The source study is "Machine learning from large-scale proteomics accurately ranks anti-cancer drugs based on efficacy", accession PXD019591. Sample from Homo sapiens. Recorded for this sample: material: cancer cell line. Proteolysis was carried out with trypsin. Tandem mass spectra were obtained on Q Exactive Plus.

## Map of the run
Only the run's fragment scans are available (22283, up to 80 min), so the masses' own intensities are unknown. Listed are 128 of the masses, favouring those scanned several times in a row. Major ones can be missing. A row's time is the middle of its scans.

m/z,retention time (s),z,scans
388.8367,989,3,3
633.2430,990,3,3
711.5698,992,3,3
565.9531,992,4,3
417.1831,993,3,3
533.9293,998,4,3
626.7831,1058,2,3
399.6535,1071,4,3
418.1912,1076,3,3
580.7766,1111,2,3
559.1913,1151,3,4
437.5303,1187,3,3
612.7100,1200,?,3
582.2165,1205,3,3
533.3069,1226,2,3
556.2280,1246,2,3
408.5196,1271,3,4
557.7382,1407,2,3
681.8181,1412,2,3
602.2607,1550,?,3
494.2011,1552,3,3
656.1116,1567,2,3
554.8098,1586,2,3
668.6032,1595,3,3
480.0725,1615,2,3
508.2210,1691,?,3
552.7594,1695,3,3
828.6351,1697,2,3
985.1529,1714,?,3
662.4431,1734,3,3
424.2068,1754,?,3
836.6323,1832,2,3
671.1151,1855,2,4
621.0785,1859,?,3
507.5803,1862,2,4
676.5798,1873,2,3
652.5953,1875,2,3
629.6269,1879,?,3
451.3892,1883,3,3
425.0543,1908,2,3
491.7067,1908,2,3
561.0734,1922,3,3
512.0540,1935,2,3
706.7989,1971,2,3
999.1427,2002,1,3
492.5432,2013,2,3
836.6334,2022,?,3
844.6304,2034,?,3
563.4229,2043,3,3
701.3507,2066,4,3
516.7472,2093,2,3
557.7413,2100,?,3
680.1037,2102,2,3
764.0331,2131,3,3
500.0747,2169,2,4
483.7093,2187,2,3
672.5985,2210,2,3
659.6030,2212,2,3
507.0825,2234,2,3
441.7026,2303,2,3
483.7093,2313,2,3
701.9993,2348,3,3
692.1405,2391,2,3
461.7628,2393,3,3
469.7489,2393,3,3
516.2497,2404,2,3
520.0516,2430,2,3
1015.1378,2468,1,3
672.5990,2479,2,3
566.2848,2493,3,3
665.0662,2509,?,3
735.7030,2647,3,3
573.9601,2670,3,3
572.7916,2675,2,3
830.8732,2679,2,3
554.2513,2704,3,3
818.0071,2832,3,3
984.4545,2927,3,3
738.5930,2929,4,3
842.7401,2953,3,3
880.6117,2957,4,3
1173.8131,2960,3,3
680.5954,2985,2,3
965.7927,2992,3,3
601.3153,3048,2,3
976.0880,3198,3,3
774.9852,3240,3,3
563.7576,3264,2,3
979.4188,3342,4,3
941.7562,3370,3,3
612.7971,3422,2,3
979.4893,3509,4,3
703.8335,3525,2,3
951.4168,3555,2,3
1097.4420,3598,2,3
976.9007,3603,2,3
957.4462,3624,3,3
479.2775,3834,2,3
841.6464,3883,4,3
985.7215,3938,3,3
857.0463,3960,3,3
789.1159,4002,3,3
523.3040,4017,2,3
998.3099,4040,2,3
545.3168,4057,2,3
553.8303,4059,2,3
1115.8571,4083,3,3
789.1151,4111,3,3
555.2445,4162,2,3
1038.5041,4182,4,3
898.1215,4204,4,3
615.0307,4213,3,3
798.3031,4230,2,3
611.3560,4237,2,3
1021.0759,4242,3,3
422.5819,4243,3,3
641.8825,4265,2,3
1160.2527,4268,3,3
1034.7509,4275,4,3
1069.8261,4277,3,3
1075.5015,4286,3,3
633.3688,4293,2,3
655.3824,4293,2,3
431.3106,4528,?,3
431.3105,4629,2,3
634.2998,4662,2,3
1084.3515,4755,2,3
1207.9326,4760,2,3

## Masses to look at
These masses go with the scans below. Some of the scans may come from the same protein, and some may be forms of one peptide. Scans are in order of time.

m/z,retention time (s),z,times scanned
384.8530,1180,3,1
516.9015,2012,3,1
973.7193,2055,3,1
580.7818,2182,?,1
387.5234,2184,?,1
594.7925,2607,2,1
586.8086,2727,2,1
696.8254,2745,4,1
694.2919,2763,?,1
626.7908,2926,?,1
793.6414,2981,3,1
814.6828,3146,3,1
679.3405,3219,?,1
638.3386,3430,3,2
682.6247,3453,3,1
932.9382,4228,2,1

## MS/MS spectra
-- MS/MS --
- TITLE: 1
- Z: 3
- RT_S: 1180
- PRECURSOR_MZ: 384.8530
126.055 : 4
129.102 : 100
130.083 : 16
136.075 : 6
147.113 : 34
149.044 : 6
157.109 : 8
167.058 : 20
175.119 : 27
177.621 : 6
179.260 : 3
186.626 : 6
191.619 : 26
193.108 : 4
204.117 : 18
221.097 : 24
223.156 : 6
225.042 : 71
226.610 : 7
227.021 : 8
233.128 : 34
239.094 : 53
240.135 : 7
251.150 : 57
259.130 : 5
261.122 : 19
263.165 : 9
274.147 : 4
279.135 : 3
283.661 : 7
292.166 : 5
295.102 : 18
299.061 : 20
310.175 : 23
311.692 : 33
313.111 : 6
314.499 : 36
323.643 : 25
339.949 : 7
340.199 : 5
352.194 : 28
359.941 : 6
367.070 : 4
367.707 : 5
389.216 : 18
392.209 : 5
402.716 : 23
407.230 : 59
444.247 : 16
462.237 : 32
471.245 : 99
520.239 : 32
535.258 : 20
Potential peptides: no confident match

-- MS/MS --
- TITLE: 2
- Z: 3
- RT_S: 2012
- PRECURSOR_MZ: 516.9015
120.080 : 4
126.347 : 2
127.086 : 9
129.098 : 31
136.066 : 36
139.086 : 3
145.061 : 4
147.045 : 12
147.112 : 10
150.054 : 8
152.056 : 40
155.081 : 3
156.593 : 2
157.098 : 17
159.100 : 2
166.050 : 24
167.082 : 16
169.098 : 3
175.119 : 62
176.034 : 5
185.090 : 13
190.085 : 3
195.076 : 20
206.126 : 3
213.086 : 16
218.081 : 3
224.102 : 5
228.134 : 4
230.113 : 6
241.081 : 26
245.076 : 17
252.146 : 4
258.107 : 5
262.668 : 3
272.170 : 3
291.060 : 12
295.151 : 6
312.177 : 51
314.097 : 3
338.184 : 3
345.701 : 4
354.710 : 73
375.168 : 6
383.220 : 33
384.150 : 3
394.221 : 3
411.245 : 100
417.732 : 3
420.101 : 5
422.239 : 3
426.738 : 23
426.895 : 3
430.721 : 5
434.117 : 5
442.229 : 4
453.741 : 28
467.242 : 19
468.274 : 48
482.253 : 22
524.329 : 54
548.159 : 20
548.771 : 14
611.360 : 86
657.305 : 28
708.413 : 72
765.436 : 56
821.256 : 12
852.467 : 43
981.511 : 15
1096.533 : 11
Potential peptides: unknown

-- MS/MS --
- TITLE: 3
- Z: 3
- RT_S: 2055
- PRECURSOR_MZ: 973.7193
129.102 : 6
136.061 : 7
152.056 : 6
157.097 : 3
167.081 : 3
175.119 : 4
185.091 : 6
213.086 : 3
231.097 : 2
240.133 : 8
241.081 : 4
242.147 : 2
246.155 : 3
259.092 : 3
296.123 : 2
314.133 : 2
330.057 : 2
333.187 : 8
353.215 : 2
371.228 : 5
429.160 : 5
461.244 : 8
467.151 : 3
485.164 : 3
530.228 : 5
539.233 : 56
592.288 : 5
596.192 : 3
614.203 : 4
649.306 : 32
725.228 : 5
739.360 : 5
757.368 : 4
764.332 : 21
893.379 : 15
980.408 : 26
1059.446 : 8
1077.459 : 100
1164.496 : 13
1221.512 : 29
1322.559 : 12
Potential peptides:
1) EKLQEEGGGS[+79.9663]DEEETGSPSEDGMQSAR - 0.98
Ions assigned:
y1 175.119
y2 246.155
y3 333.187
y4 461.244
y5 592.288
y6 649.306
y7 764.332
y8 893.379
y9 980.408
y10 1077.459
y10^2 539.233
y11 1164.496
y12 1221.512
y13 1322.559
b3 371.228
b6 757.368
y10-H2O 1059.446
y10-H2O^2 530.228
b2-H2O 240.133
b3-H2O 353.215
b6-H2O 739.360
internal-SP-CO 157.097
internal-SP-H2O 167.081
internal-SP 185.091
internal-ET-H2O 213.086
internal-ET 231.097
internal-EE-H2O 241.081
internal-LQ 242.147
internal-EE 259.092
internal-PSE-H2O 296.123
internal-PSE 314.133
internal-PSED 429.160

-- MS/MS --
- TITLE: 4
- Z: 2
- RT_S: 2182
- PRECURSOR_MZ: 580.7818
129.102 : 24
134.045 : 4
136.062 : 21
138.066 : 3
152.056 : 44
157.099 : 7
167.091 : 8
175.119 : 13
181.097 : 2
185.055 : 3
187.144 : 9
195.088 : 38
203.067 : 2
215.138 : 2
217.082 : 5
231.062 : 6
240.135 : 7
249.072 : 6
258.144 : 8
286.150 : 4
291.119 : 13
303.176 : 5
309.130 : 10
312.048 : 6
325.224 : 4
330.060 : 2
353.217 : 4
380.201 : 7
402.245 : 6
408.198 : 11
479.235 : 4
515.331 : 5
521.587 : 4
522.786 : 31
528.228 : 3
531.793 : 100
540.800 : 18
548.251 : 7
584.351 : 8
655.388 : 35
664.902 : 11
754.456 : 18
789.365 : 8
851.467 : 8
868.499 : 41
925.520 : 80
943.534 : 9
Potential peptides:
1) HGNVAS[+79.9663]LVQR - 0.99
Ions assigned:
y1 175.119
y2 303.176
y3 402.245
y4 515.331
b2 195.088
b3 309.130
b4 408.198
b5 479.235
y2-NH3 286.150
y5-H3PO4 584.351
y6-H3PO4 655.388
y7-H3PO4 754.456
y8-H3PO4 868.499
y9-H3PO4 925.520
b3-H2O 291.119
b6-H3PO4 548.251
a2 167.091
a4 380.201
precursor-H3PO4^2 531.793

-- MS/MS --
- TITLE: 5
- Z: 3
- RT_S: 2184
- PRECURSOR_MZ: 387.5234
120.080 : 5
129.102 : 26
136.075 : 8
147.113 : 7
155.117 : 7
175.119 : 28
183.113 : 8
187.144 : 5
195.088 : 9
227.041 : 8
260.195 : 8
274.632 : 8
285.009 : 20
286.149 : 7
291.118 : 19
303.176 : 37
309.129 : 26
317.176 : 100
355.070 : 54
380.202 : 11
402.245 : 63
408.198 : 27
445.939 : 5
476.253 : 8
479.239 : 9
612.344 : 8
The same neutral mass as scan 4, at another charge and at about the same time. Shared peaks include scan 4's b2, b3, b4, b5, y1, y2 and y3.
Potential peptides:
1) HGNVAS[+79.9663]LVQR - 0.99
Ions assigned:
y1 175.119
y2 303.176
y3 402.245
b2 195.088
b3 309.129
b4 408.198
b5 479.239
y2-NH3 286.149
b3-H2O 291.118
b6-H3PO4^2 274.632
a4 380.202

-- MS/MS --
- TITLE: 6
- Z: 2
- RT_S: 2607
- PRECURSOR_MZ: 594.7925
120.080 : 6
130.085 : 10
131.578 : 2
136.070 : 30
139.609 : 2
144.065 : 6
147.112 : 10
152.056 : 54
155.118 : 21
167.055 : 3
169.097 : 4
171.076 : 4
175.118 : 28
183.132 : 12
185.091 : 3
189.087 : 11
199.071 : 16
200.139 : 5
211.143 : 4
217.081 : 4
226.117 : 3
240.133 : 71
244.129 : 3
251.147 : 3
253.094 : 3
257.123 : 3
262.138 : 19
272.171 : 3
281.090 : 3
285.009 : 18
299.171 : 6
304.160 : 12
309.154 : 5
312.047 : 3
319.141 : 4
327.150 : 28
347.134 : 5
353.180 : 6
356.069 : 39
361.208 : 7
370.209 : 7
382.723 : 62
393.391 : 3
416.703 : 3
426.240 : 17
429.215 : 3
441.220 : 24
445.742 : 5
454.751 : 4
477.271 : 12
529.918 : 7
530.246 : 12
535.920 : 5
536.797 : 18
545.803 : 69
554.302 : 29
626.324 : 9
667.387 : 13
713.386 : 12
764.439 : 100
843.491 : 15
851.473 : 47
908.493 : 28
Potential peptides:
1) S[+79.9663]LGSPLLHER - 0.99
Ions assigned:
y1 175.118
y2 304.160
y3 441.220
y4 554.302
y5 667.387
y6 764.439
y6^2 382.723
y7 851.473
y7^2 426.240
y8 908.493
y8^2 454.751
b2 281.090
y8-H2O^2 445.742
b3-H3PO4 240.133
a2 253.094
precursor-H3PO4^2 545.803
internal-SP 185.091
internal-PL 211.143
internal-LH 251.147

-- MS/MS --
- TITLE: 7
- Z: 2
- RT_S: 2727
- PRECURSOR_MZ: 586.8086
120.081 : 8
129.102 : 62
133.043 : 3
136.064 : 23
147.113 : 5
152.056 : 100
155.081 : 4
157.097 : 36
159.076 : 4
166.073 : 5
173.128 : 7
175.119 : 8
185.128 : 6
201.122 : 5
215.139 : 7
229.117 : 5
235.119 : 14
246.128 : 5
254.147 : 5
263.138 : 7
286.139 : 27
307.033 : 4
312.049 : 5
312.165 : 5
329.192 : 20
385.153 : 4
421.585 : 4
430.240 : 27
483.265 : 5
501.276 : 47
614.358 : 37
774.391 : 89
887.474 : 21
Potential peptides:
1) GVEIC[+57.0215]IATPGR - 0.99
Ions assigned:
y1 175.119
y3 329.192
y4 430.240
y5 501.276
y6 614.358
y7 774.391
y8 887.474
b2 157.097
b3 286.139
y3-NH3 312.165
y5-H2O 483.265
a2 129.102
internal-PG 155.081
internal-IA 185.128
internal-VE-CO 201.122
internal-VE 229.117
Imm-C(cam) 133.043

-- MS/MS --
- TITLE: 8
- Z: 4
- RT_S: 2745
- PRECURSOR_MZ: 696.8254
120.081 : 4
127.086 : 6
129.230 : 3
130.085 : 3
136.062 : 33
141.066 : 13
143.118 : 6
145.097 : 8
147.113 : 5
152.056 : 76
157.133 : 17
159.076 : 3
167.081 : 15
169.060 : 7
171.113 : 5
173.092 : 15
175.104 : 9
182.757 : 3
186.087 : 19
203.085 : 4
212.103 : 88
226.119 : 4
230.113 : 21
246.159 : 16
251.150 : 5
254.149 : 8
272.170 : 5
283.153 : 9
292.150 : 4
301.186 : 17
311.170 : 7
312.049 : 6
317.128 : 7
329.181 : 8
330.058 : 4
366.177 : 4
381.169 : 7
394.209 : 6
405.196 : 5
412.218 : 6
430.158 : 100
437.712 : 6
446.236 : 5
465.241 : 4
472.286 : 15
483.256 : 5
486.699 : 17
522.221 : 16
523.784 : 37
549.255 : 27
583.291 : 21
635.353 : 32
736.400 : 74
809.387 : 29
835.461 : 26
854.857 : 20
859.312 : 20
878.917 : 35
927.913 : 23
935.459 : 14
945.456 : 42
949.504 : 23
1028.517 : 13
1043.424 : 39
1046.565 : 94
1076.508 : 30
Potential peptides:
1) ASAVTAMGQLSSQGLHAPTS[+79.9663]PEHAEAR - 0.60
2) ASAVTAMGQLSSQGLHAPT[+79.9663]SPEHAEAR - 0.20
3) ASAVTAMGQLSS[+79.9663]QGLHAPTSPEHAEAR - 0.05
The peaks do not settle the modification site.
Ions assigned for the leading candidate:
y2 246.159
y4 446.236
y5 583.291
y5^2 292.150
y7 809.387
y7^2 405.196
y17^2 927.913
b2 159.076
b3 230.113
b4 329.181
y10-H3PO4 1076.508
y17-H3PO4^2 878.917
y18-H3PO4^2 935.459
b2-H2O 141.066
b3-H2O 212.103
b4-H2O 311.170
b5-H2O 412.218
b6-H2O 483.256
a4 301.186
internal-MGQ 317.128

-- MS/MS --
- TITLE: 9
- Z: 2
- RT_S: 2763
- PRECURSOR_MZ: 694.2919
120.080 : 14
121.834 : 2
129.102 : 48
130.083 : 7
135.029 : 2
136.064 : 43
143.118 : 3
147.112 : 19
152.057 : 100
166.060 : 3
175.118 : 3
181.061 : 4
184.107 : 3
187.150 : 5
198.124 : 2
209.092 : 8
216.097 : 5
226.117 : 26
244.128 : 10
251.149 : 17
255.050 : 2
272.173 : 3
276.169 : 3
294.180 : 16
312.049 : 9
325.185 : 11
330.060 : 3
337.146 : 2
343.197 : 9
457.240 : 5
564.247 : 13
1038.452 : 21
Potential peptides:
1) DKVNC[+57.0215]S[+79.9663]FYFK - 0.98
Ions assigned:
y1 147.112
y2 294.180
b2 244.128
b3 343.197
b4 457.240
y1-H2O 129.102
y2-H2O 276.169
b2-H2O 226.117
b3-H2O 325.185
Imm-F 120.080

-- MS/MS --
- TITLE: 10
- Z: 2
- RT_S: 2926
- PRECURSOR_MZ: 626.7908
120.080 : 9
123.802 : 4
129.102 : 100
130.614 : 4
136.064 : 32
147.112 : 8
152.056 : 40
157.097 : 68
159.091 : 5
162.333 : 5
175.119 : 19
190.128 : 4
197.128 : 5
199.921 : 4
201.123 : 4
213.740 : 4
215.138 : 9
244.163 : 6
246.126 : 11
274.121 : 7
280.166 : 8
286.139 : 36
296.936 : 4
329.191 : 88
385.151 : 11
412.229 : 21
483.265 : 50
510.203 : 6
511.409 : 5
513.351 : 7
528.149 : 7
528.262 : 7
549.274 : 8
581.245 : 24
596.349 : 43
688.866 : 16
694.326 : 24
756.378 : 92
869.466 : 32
Compared with scan 7, this peptide measures about 79.96 Da heavier. Shared peaks include that scan's b2, b3, y1 and y3. Moved by the same mass: that scan's y4 to 510.203, y5 to 581.245, y6 to 694.326.
Potential peptides:
1) GVEIC[+57.0215]IAT[+79.9663]PGR - 0.99
Ions assigned:
y1 175.119
y3 329.191
y4 510.203
y5 581.245
y6 694.326
b2 157.097
b3 286.139
y4-H3PO4 412.229
y5-H3PO4 483.265
y6-H3PO4 596.349
y7-H3PO4 756.378
y8-H3PO4 869.466
a2 129.102
internal-IC[+57.0215]-CO 246.126
internal-IC[+57.0215] 274.121

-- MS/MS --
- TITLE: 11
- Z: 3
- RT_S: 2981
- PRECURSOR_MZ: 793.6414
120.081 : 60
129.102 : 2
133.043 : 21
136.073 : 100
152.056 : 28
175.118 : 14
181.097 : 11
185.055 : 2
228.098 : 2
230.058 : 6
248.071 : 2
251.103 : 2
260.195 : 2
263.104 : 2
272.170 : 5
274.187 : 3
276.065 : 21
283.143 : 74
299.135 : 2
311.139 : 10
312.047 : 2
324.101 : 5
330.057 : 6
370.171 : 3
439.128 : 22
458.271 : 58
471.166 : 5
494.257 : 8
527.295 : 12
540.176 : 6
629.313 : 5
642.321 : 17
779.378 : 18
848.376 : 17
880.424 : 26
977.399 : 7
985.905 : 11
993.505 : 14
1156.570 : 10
Potential peptides:
1) FYC[+57.0215]DYC[+57.0215]DTYLTHDS[+79.9663]PSVR - 0.55
Ions assigned:
y1 175.118
y2 274.187
y4 458.271
b2 311.139
b3 471.166
y5-H3PO4 527.295
y6-H3PO4 642.321
y7-H3PO4 779.378
y8-H3PO4 880.424
y9-H3PO4 993.505
y10-H3PO4 1156.570
y11-H3PO4^2 629.313
y14-H3PO4^2 848.376
y16-H3PO4^2 985.905
a2 283.143
internal-C[+57.0215]D-CO 248.071
internal-C[+57.0215]D 276.065
internal-YC[+57.0215] 324.101
internal-YC[+57.0215]D 439.128
internal-YC[+57.0215]DT 540.176
Imm-F 120.081
Imm-C(cam) 133.043
Imm-Y 136.073

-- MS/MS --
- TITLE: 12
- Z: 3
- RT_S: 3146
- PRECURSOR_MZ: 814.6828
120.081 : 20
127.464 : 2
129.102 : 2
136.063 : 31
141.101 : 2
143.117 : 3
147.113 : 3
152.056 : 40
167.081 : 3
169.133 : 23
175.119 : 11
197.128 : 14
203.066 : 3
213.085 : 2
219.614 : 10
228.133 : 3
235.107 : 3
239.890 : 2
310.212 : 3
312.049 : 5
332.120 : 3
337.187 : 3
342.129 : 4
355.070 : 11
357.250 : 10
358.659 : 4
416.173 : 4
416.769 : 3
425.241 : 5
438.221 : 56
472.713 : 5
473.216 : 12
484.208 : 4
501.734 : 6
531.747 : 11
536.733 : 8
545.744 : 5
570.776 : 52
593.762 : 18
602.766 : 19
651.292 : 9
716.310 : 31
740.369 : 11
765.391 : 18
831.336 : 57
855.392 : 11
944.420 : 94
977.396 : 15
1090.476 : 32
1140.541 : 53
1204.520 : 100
Potential peptides:
1) DSFDDRGPSLNPVLDYDHGS[+79.9663]R - 0.99
Ions assigned:
y1 175.119
b2 203.066
b9 977.396
b10 1090.476
b10^2 545.744
b11 1204.520
b11^2 602.766
b12^2 651.292
y4-H3PO4 438.221
y4-H3PO4^2 219.614
y6-H3PO4 716.310
y6-H3PO4^2 358.659
y7-H3PO4 831.336
y7-H3PO4^2 416.173
y8-H3PO4 944.420
y8-H3PO4^2 472.713
y10-H3PO4 1140.541
y10-H3PO4^2 570.776
b3-H2O 332.120
b10-H2O^2 536.733
b11-H2O^2 593.762
internal-PV-CO 169.133
internal-PV 197.128
internal-LN 228.133
internal-SF 235.107
internal-PVL 310.212
internal-PVLD 425.241
Imm-F 120.081

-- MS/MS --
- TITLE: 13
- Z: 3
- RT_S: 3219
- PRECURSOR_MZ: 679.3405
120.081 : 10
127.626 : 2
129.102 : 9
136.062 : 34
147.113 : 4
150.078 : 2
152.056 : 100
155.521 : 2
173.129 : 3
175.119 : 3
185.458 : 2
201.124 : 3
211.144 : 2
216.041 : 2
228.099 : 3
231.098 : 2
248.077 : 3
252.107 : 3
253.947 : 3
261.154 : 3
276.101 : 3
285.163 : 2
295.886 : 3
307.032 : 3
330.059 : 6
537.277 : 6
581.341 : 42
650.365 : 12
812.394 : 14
Potential peptides:
1) NHTLALTETGSVFAFGENK - 0.90
Ions assigned:
y1 147.113
y2 261.154
y7 812.394
b2 252.107
b5 537.277
b6 650.365
y1-H2O 129.102
Imm-F 120.081

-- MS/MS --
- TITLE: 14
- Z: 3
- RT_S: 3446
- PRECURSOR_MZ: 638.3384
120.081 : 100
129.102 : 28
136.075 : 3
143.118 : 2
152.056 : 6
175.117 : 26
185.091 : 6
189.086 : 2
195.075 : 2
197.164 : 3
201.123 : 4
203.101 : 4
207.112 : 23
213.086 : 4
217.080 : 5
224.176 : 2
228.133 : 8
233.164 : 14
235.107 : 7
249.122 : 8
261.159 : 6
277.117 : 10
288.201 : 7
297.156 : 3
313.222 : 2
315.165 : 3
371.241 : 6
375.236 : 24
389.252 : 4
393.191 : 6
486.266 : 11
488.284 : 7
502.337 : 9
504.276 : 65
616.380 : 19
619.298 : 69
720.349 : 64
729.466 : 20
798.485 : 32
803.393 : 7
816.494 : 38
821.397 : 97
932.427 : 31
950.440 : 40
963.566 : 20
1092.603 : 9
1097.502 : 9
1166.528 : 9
Potential peptides:
1) KLFIGGLSFETTDESLR - 0.99
Ions assigned:
y1 175.117
y2 288.201
y3 375.236
y4 504.276
y5 619.298
y6 720.349
y7 821.397
y8 950.440
y9 1097.502
b3 389.252
b4 502.337
b6 616.380
b7 729.466
b8 816.494
b9 963.566
b10 1092.603
y4-H2O 486.266
y7-H2O 803.393
y8-H2O 932.427
y10-H2O 1166.528
b2-H2O 224.176
b3-H2O 371.241
b8-H2O 798.485
internal-TT-H2O 185.091
internal-TD-CO 189.086
internal-LS 201.123
internal-TT 203.101
internal-SF-CO 207.112
internal-TD 217.080
internal-IGG 228.133
internal-LF-CO 233.164
internal-SF 235.107
internal-FE-CO 249.122
internal-LF 261.159
internal-FE 277.117
internal-GGLS 315.165
Imm-F 120.081

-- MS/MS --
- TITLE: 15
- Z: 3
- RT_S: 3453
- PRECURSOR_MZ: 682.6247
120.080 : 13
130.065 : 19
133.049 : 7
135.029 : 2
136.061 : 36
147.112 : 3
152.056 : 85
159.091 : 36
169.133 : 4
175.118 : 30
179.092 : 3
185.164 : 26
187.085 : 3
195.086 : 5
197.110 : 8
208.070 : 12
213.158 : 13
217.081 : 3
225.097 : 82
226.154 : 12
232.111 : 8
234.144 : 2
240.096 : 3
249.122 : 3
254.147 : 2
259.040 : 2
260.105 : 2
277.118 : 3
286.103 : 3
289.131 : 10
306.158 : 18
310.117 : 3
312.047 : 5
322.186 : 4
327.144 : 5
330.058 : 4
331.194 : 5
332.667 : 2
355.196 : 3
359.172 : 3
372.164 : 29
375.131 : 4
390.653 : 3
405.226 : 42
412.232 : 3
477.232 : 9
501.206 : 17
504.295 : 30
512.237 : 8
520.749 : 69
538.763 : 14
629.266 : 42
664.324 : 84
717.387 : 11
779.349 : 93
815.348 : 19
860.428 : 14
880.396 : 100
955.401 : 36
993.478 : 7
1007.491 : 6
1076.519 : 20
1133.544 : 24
Potential peptides:
1) SHFEQWGT[+79.9663]LTDC[+57.0215]VVMR - 0.99
Ions assigned:
y1 175.118
y2 306.158
y3 405.226
y4 504.295
y5 664.324
y5^2 332.667
y6 779.349
y7 880.396
y8 993.478
b2 225.097
b3 372.164
b4 501.206
b5 629.266
b6 815.348
y2-NH3 289.131
y9-H3PO4 1076.519
y9-H3PO4^2 538.763
y10-H3PO4 1133.544
b8-H3PO4 955.401
internal-TD 217.081
internal-C[+57.0215]V-CO 232.111
internal-FE-CO 249.122
internal-C[+57.0215]V 260.105
internal-FE 277.118
internal-C[+57.0215]VV 359.172
internal-DC[+57.0215]V 375.131
Imm-F 120.080
Imm-W 159.091

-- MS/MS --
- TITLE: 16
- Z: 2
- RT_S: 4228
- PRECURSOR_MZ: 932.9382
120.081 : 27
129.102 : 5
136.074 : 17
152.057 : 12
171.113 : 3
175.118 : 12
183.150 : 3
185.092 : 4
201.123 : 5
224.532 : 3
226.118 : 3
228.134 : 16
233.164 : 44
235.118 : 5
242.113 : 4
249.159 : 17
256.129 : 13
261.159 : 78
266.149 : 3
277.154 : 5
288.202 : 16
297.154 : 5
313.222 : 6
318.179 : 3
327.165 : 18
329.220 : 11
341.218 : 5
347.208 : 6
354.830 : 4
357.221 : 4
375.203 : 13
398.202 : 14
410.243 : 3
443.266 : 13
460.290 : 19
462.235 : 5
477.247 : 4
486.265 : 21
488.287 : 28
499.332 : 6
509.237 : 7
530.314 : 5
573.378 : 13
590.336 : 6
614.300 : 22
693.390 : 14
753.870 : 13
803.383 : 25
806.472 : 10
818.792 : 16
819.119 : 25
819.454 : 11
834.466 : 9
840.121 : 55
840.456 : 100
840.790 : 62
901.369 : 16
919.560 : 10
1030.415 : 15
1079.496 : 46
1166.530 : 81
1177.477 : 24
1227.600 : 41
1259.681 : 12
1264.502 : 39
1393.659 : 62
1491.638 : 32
Potential peptides:
1) LFIGGLSFETTDES[+79.9663]LR - 0.95
Ions assigned:
y1 175.118
y2 288.202
y7 901.369
y8 1030.415
y9 1177.477
y10 1264.502
y13 1491.638
b2 261.159
b5 488.287
y3-H3PO4 357.221
y4-H3PO4 486.265
y7-H3PO4 803.383
y9-H3PO4 1079.496
y10-H3PO4 1166.530
y13-H3PO4 1393.659
y14-H3PO4^2 753.870
a2 233.164
a5 460.290
internal-IG 171.113
internal-LS 201.123
internal-IGG 228.134
internal-FIG 318.179
internal-IGGL 341.218
internal-FIGG 375.203
Imm-F 120.081

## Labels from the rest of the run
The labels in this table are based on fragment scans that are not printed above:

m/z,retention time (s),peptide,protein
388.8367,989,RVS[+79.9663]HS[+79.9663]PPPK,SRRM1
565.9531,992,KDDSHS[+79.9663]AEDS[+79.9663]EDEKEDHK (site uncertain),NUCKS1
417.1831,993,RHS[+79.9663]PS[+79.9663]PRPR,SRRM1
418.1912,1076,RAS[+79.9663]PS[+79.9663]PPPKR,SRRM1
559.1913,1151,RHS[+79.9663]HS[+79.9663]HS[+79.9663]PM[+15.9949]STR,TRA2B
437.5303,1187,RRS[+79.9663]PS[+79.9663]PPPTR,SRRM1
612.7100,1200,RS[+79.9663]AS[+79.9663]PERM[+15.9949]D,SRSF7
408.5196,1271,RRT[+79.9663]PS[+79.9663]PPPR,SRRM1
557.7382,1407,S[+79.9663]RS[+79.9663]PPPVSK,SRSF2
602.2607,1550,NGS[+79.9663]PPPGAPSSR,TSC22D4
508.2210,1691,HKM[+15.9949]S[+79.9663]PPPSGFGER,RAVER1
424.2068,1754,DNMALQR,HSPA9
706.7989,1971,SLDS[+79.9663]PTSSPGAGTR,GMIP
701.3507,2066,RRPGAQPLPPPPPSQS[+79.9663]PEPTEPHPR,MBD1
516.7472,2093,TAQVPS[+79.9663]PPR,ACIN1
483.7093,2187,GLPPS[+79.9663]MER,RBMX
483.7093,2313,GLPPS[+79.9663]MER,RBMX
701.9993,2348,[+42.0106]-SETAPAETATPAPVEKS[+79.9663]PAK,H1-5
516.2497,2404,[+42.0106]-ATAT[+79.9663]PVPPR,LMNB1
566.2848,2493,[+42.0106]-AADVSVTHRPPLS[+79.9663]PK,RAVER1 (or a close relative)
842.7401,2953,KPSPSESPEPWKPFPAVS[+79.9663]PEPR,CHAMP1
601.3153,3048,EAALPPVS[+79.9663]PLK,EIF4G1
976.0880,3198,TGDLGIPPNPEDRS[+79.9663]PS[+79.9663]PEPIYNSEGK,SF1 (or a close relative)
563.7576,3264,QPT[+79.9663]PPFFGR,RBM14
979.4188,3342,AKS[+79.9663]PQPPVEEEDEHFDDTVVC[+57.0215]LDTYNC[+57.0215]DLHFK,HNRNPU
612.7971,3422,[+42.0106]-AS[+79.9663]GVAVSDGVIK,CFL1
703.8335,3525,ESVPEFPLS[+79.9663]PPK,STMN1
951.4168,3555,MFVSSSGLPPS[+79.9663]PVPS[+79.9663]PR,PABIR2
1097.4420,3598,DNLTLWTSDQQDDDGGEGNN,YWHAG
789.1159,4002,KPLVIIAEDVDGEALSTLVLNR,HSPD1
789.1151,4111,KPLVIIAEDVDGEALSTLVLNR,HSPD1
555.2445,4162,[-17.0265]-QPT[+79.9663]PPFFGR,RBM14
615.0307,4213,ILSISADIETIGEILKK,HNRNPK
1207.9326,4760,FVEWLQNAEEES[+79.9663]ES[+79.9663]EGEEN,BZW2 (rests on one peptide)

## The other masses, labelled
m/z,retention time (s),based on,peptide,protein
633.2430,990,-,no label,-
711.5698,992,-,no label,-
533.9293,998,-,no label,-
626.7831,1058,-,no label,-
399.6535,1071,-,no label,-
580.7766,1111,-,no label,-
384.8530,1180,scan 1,no label,-
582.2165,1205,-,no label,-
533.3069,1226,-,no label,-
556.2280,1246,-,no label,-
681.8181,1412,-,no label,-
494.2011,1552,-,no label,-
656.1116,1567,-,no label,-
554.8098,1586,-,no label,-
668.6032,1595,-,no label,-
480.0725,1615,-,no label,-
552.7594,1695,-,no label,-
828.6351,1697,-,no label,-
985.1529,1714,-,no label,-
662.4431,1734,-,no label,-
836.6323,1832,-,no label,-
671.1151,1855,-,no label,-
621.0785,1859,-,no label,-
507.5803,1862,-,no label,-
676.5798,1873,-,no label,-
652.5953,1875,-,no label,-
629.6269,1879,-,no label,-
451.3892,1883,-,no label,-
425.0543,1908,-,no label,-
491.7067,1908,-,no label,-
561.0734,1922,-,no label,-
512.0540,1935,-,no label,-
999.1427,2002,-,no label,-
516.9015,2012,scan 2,no label,-
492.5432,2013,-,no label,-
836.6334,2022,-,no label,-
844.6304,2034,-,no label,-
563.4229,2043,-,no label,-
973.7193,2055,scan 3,EKLQEEGGGS[+79.9663]DEEETGSPSEDGMQSAR,PWP1
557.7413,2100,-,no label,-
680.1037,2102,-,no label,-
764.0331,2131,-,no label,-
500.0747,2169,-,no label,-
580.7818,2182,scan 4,HGNVAS[+79.9663]LVQR,CD2AP
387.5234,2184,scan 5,HGNVAS[+79.9663]LVQR,CD2AP
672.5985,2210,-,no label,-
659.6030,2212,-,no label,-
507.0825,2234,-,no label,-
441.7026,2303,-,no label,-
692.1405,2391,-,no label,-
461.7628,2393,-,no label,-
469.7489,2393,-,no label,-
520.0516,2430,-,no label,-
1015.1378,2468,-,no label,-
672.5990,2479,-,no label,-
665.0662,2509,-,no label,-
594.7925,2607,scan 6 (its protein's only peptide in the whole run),S[+79.9663]LGSPLLHER,TANK (rests on one peptide)
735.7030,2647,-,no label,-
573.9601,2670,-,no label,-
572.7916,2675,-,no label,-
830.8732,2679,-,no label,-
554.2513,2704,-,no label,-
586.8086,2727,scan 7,GVEIC[+57.0215]IATPGR,DDX5 (or a close relative)
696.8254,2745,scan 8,ASAVTAMGQLSSQGLHAPTS[+79.9663]PEHAEAR (site uncertain),BRAT1
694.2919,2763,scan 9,DKVNC[+57.0215]S[+79.9663]FYFK,U2AF1 (or a close relative)
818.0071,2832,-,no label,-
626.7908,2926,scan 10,GVEIC[+57.0215]IAT[+79.9663]PGR,DDX5 (or a close relative)
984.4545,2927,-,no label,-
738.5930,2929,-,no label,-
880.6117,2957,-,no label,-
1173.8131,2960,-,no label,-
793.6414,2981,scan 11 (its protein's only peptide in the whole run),FYC[+57.0215]DYC[+57.0215]DTYLTHDS[+79.9663]PSVR (uncertain),"SNRPC, if the peptide is right (rests on one peptide)"
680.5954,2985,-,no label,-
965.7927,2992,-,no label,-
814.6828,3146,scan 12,DSFDDRGPSLNPVLDYDHGS[+79.9663]R,MATR3
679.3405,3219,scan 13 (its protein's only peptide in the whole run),NHTLALTETGSVFAFGENK,RCC2 (rests on one peptide)
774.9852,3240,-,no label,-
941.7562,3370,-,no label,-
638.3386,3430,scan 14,KLFIGGLSFETTDESLR,HNRNPA1 (or a close relative)
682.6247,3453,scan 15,SHFEQWGT[+79.9663]LTDC[+57.0215]VVMR,HNRNPA1 (or a close relative)
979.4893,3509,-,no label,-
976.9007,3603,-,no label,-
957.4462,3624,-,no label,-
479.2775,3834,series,"probably a PEG-type polymer or detergent, in a series with steps of C2H4O",-
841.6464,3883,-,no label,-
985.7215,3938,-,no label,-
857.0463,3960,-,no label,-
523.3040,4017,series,"probably a PEG-type polymer or detergent, in a series with steps of C2H4O",-
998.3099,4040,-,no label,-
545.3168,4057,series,"probably a PEG-type polymer or detergent, in a series with steps of C2H4O",-
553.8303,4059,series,"probably a PEG-type polymer or detergent, in a series with steps of C2H4O",-
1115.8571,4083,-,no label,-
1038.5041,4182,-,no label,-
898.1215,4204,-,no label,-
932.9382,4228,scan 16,LFIGGLSFETTDES[+79.9663]LR,HNRNPA1 (or a close relative)
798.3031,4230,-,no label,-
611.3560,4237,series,"probably a PEG-type polymer or detergent, in a series with steps of C2H4O",-
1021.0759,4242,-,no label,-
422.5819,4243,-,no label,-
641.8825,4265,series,"probably a PEG-type polymer or detergent, in a series with steps of C2H4O",-
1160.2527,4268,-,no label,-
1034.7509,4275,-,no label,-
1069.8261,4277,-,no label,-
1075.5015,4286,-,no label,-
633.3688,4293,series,"probably a PEG-type polymer or detergent, in a series with steps of C2H4O",-
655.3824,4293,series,"probably a PEG-type polymer or detergent, in a series with steps of C2H4O",-
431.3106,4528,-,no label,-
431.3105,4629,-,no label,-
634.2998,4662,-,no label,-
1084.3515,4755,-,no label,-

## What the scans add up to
- Scans 14, 15 and 16: 3 peptides of Heterogeneous nuclear ribonucleoprotein A1 (HNRNPA1, P09651). These scans cover residues 15-47 of its 372 residues. Each could also come from a close relative.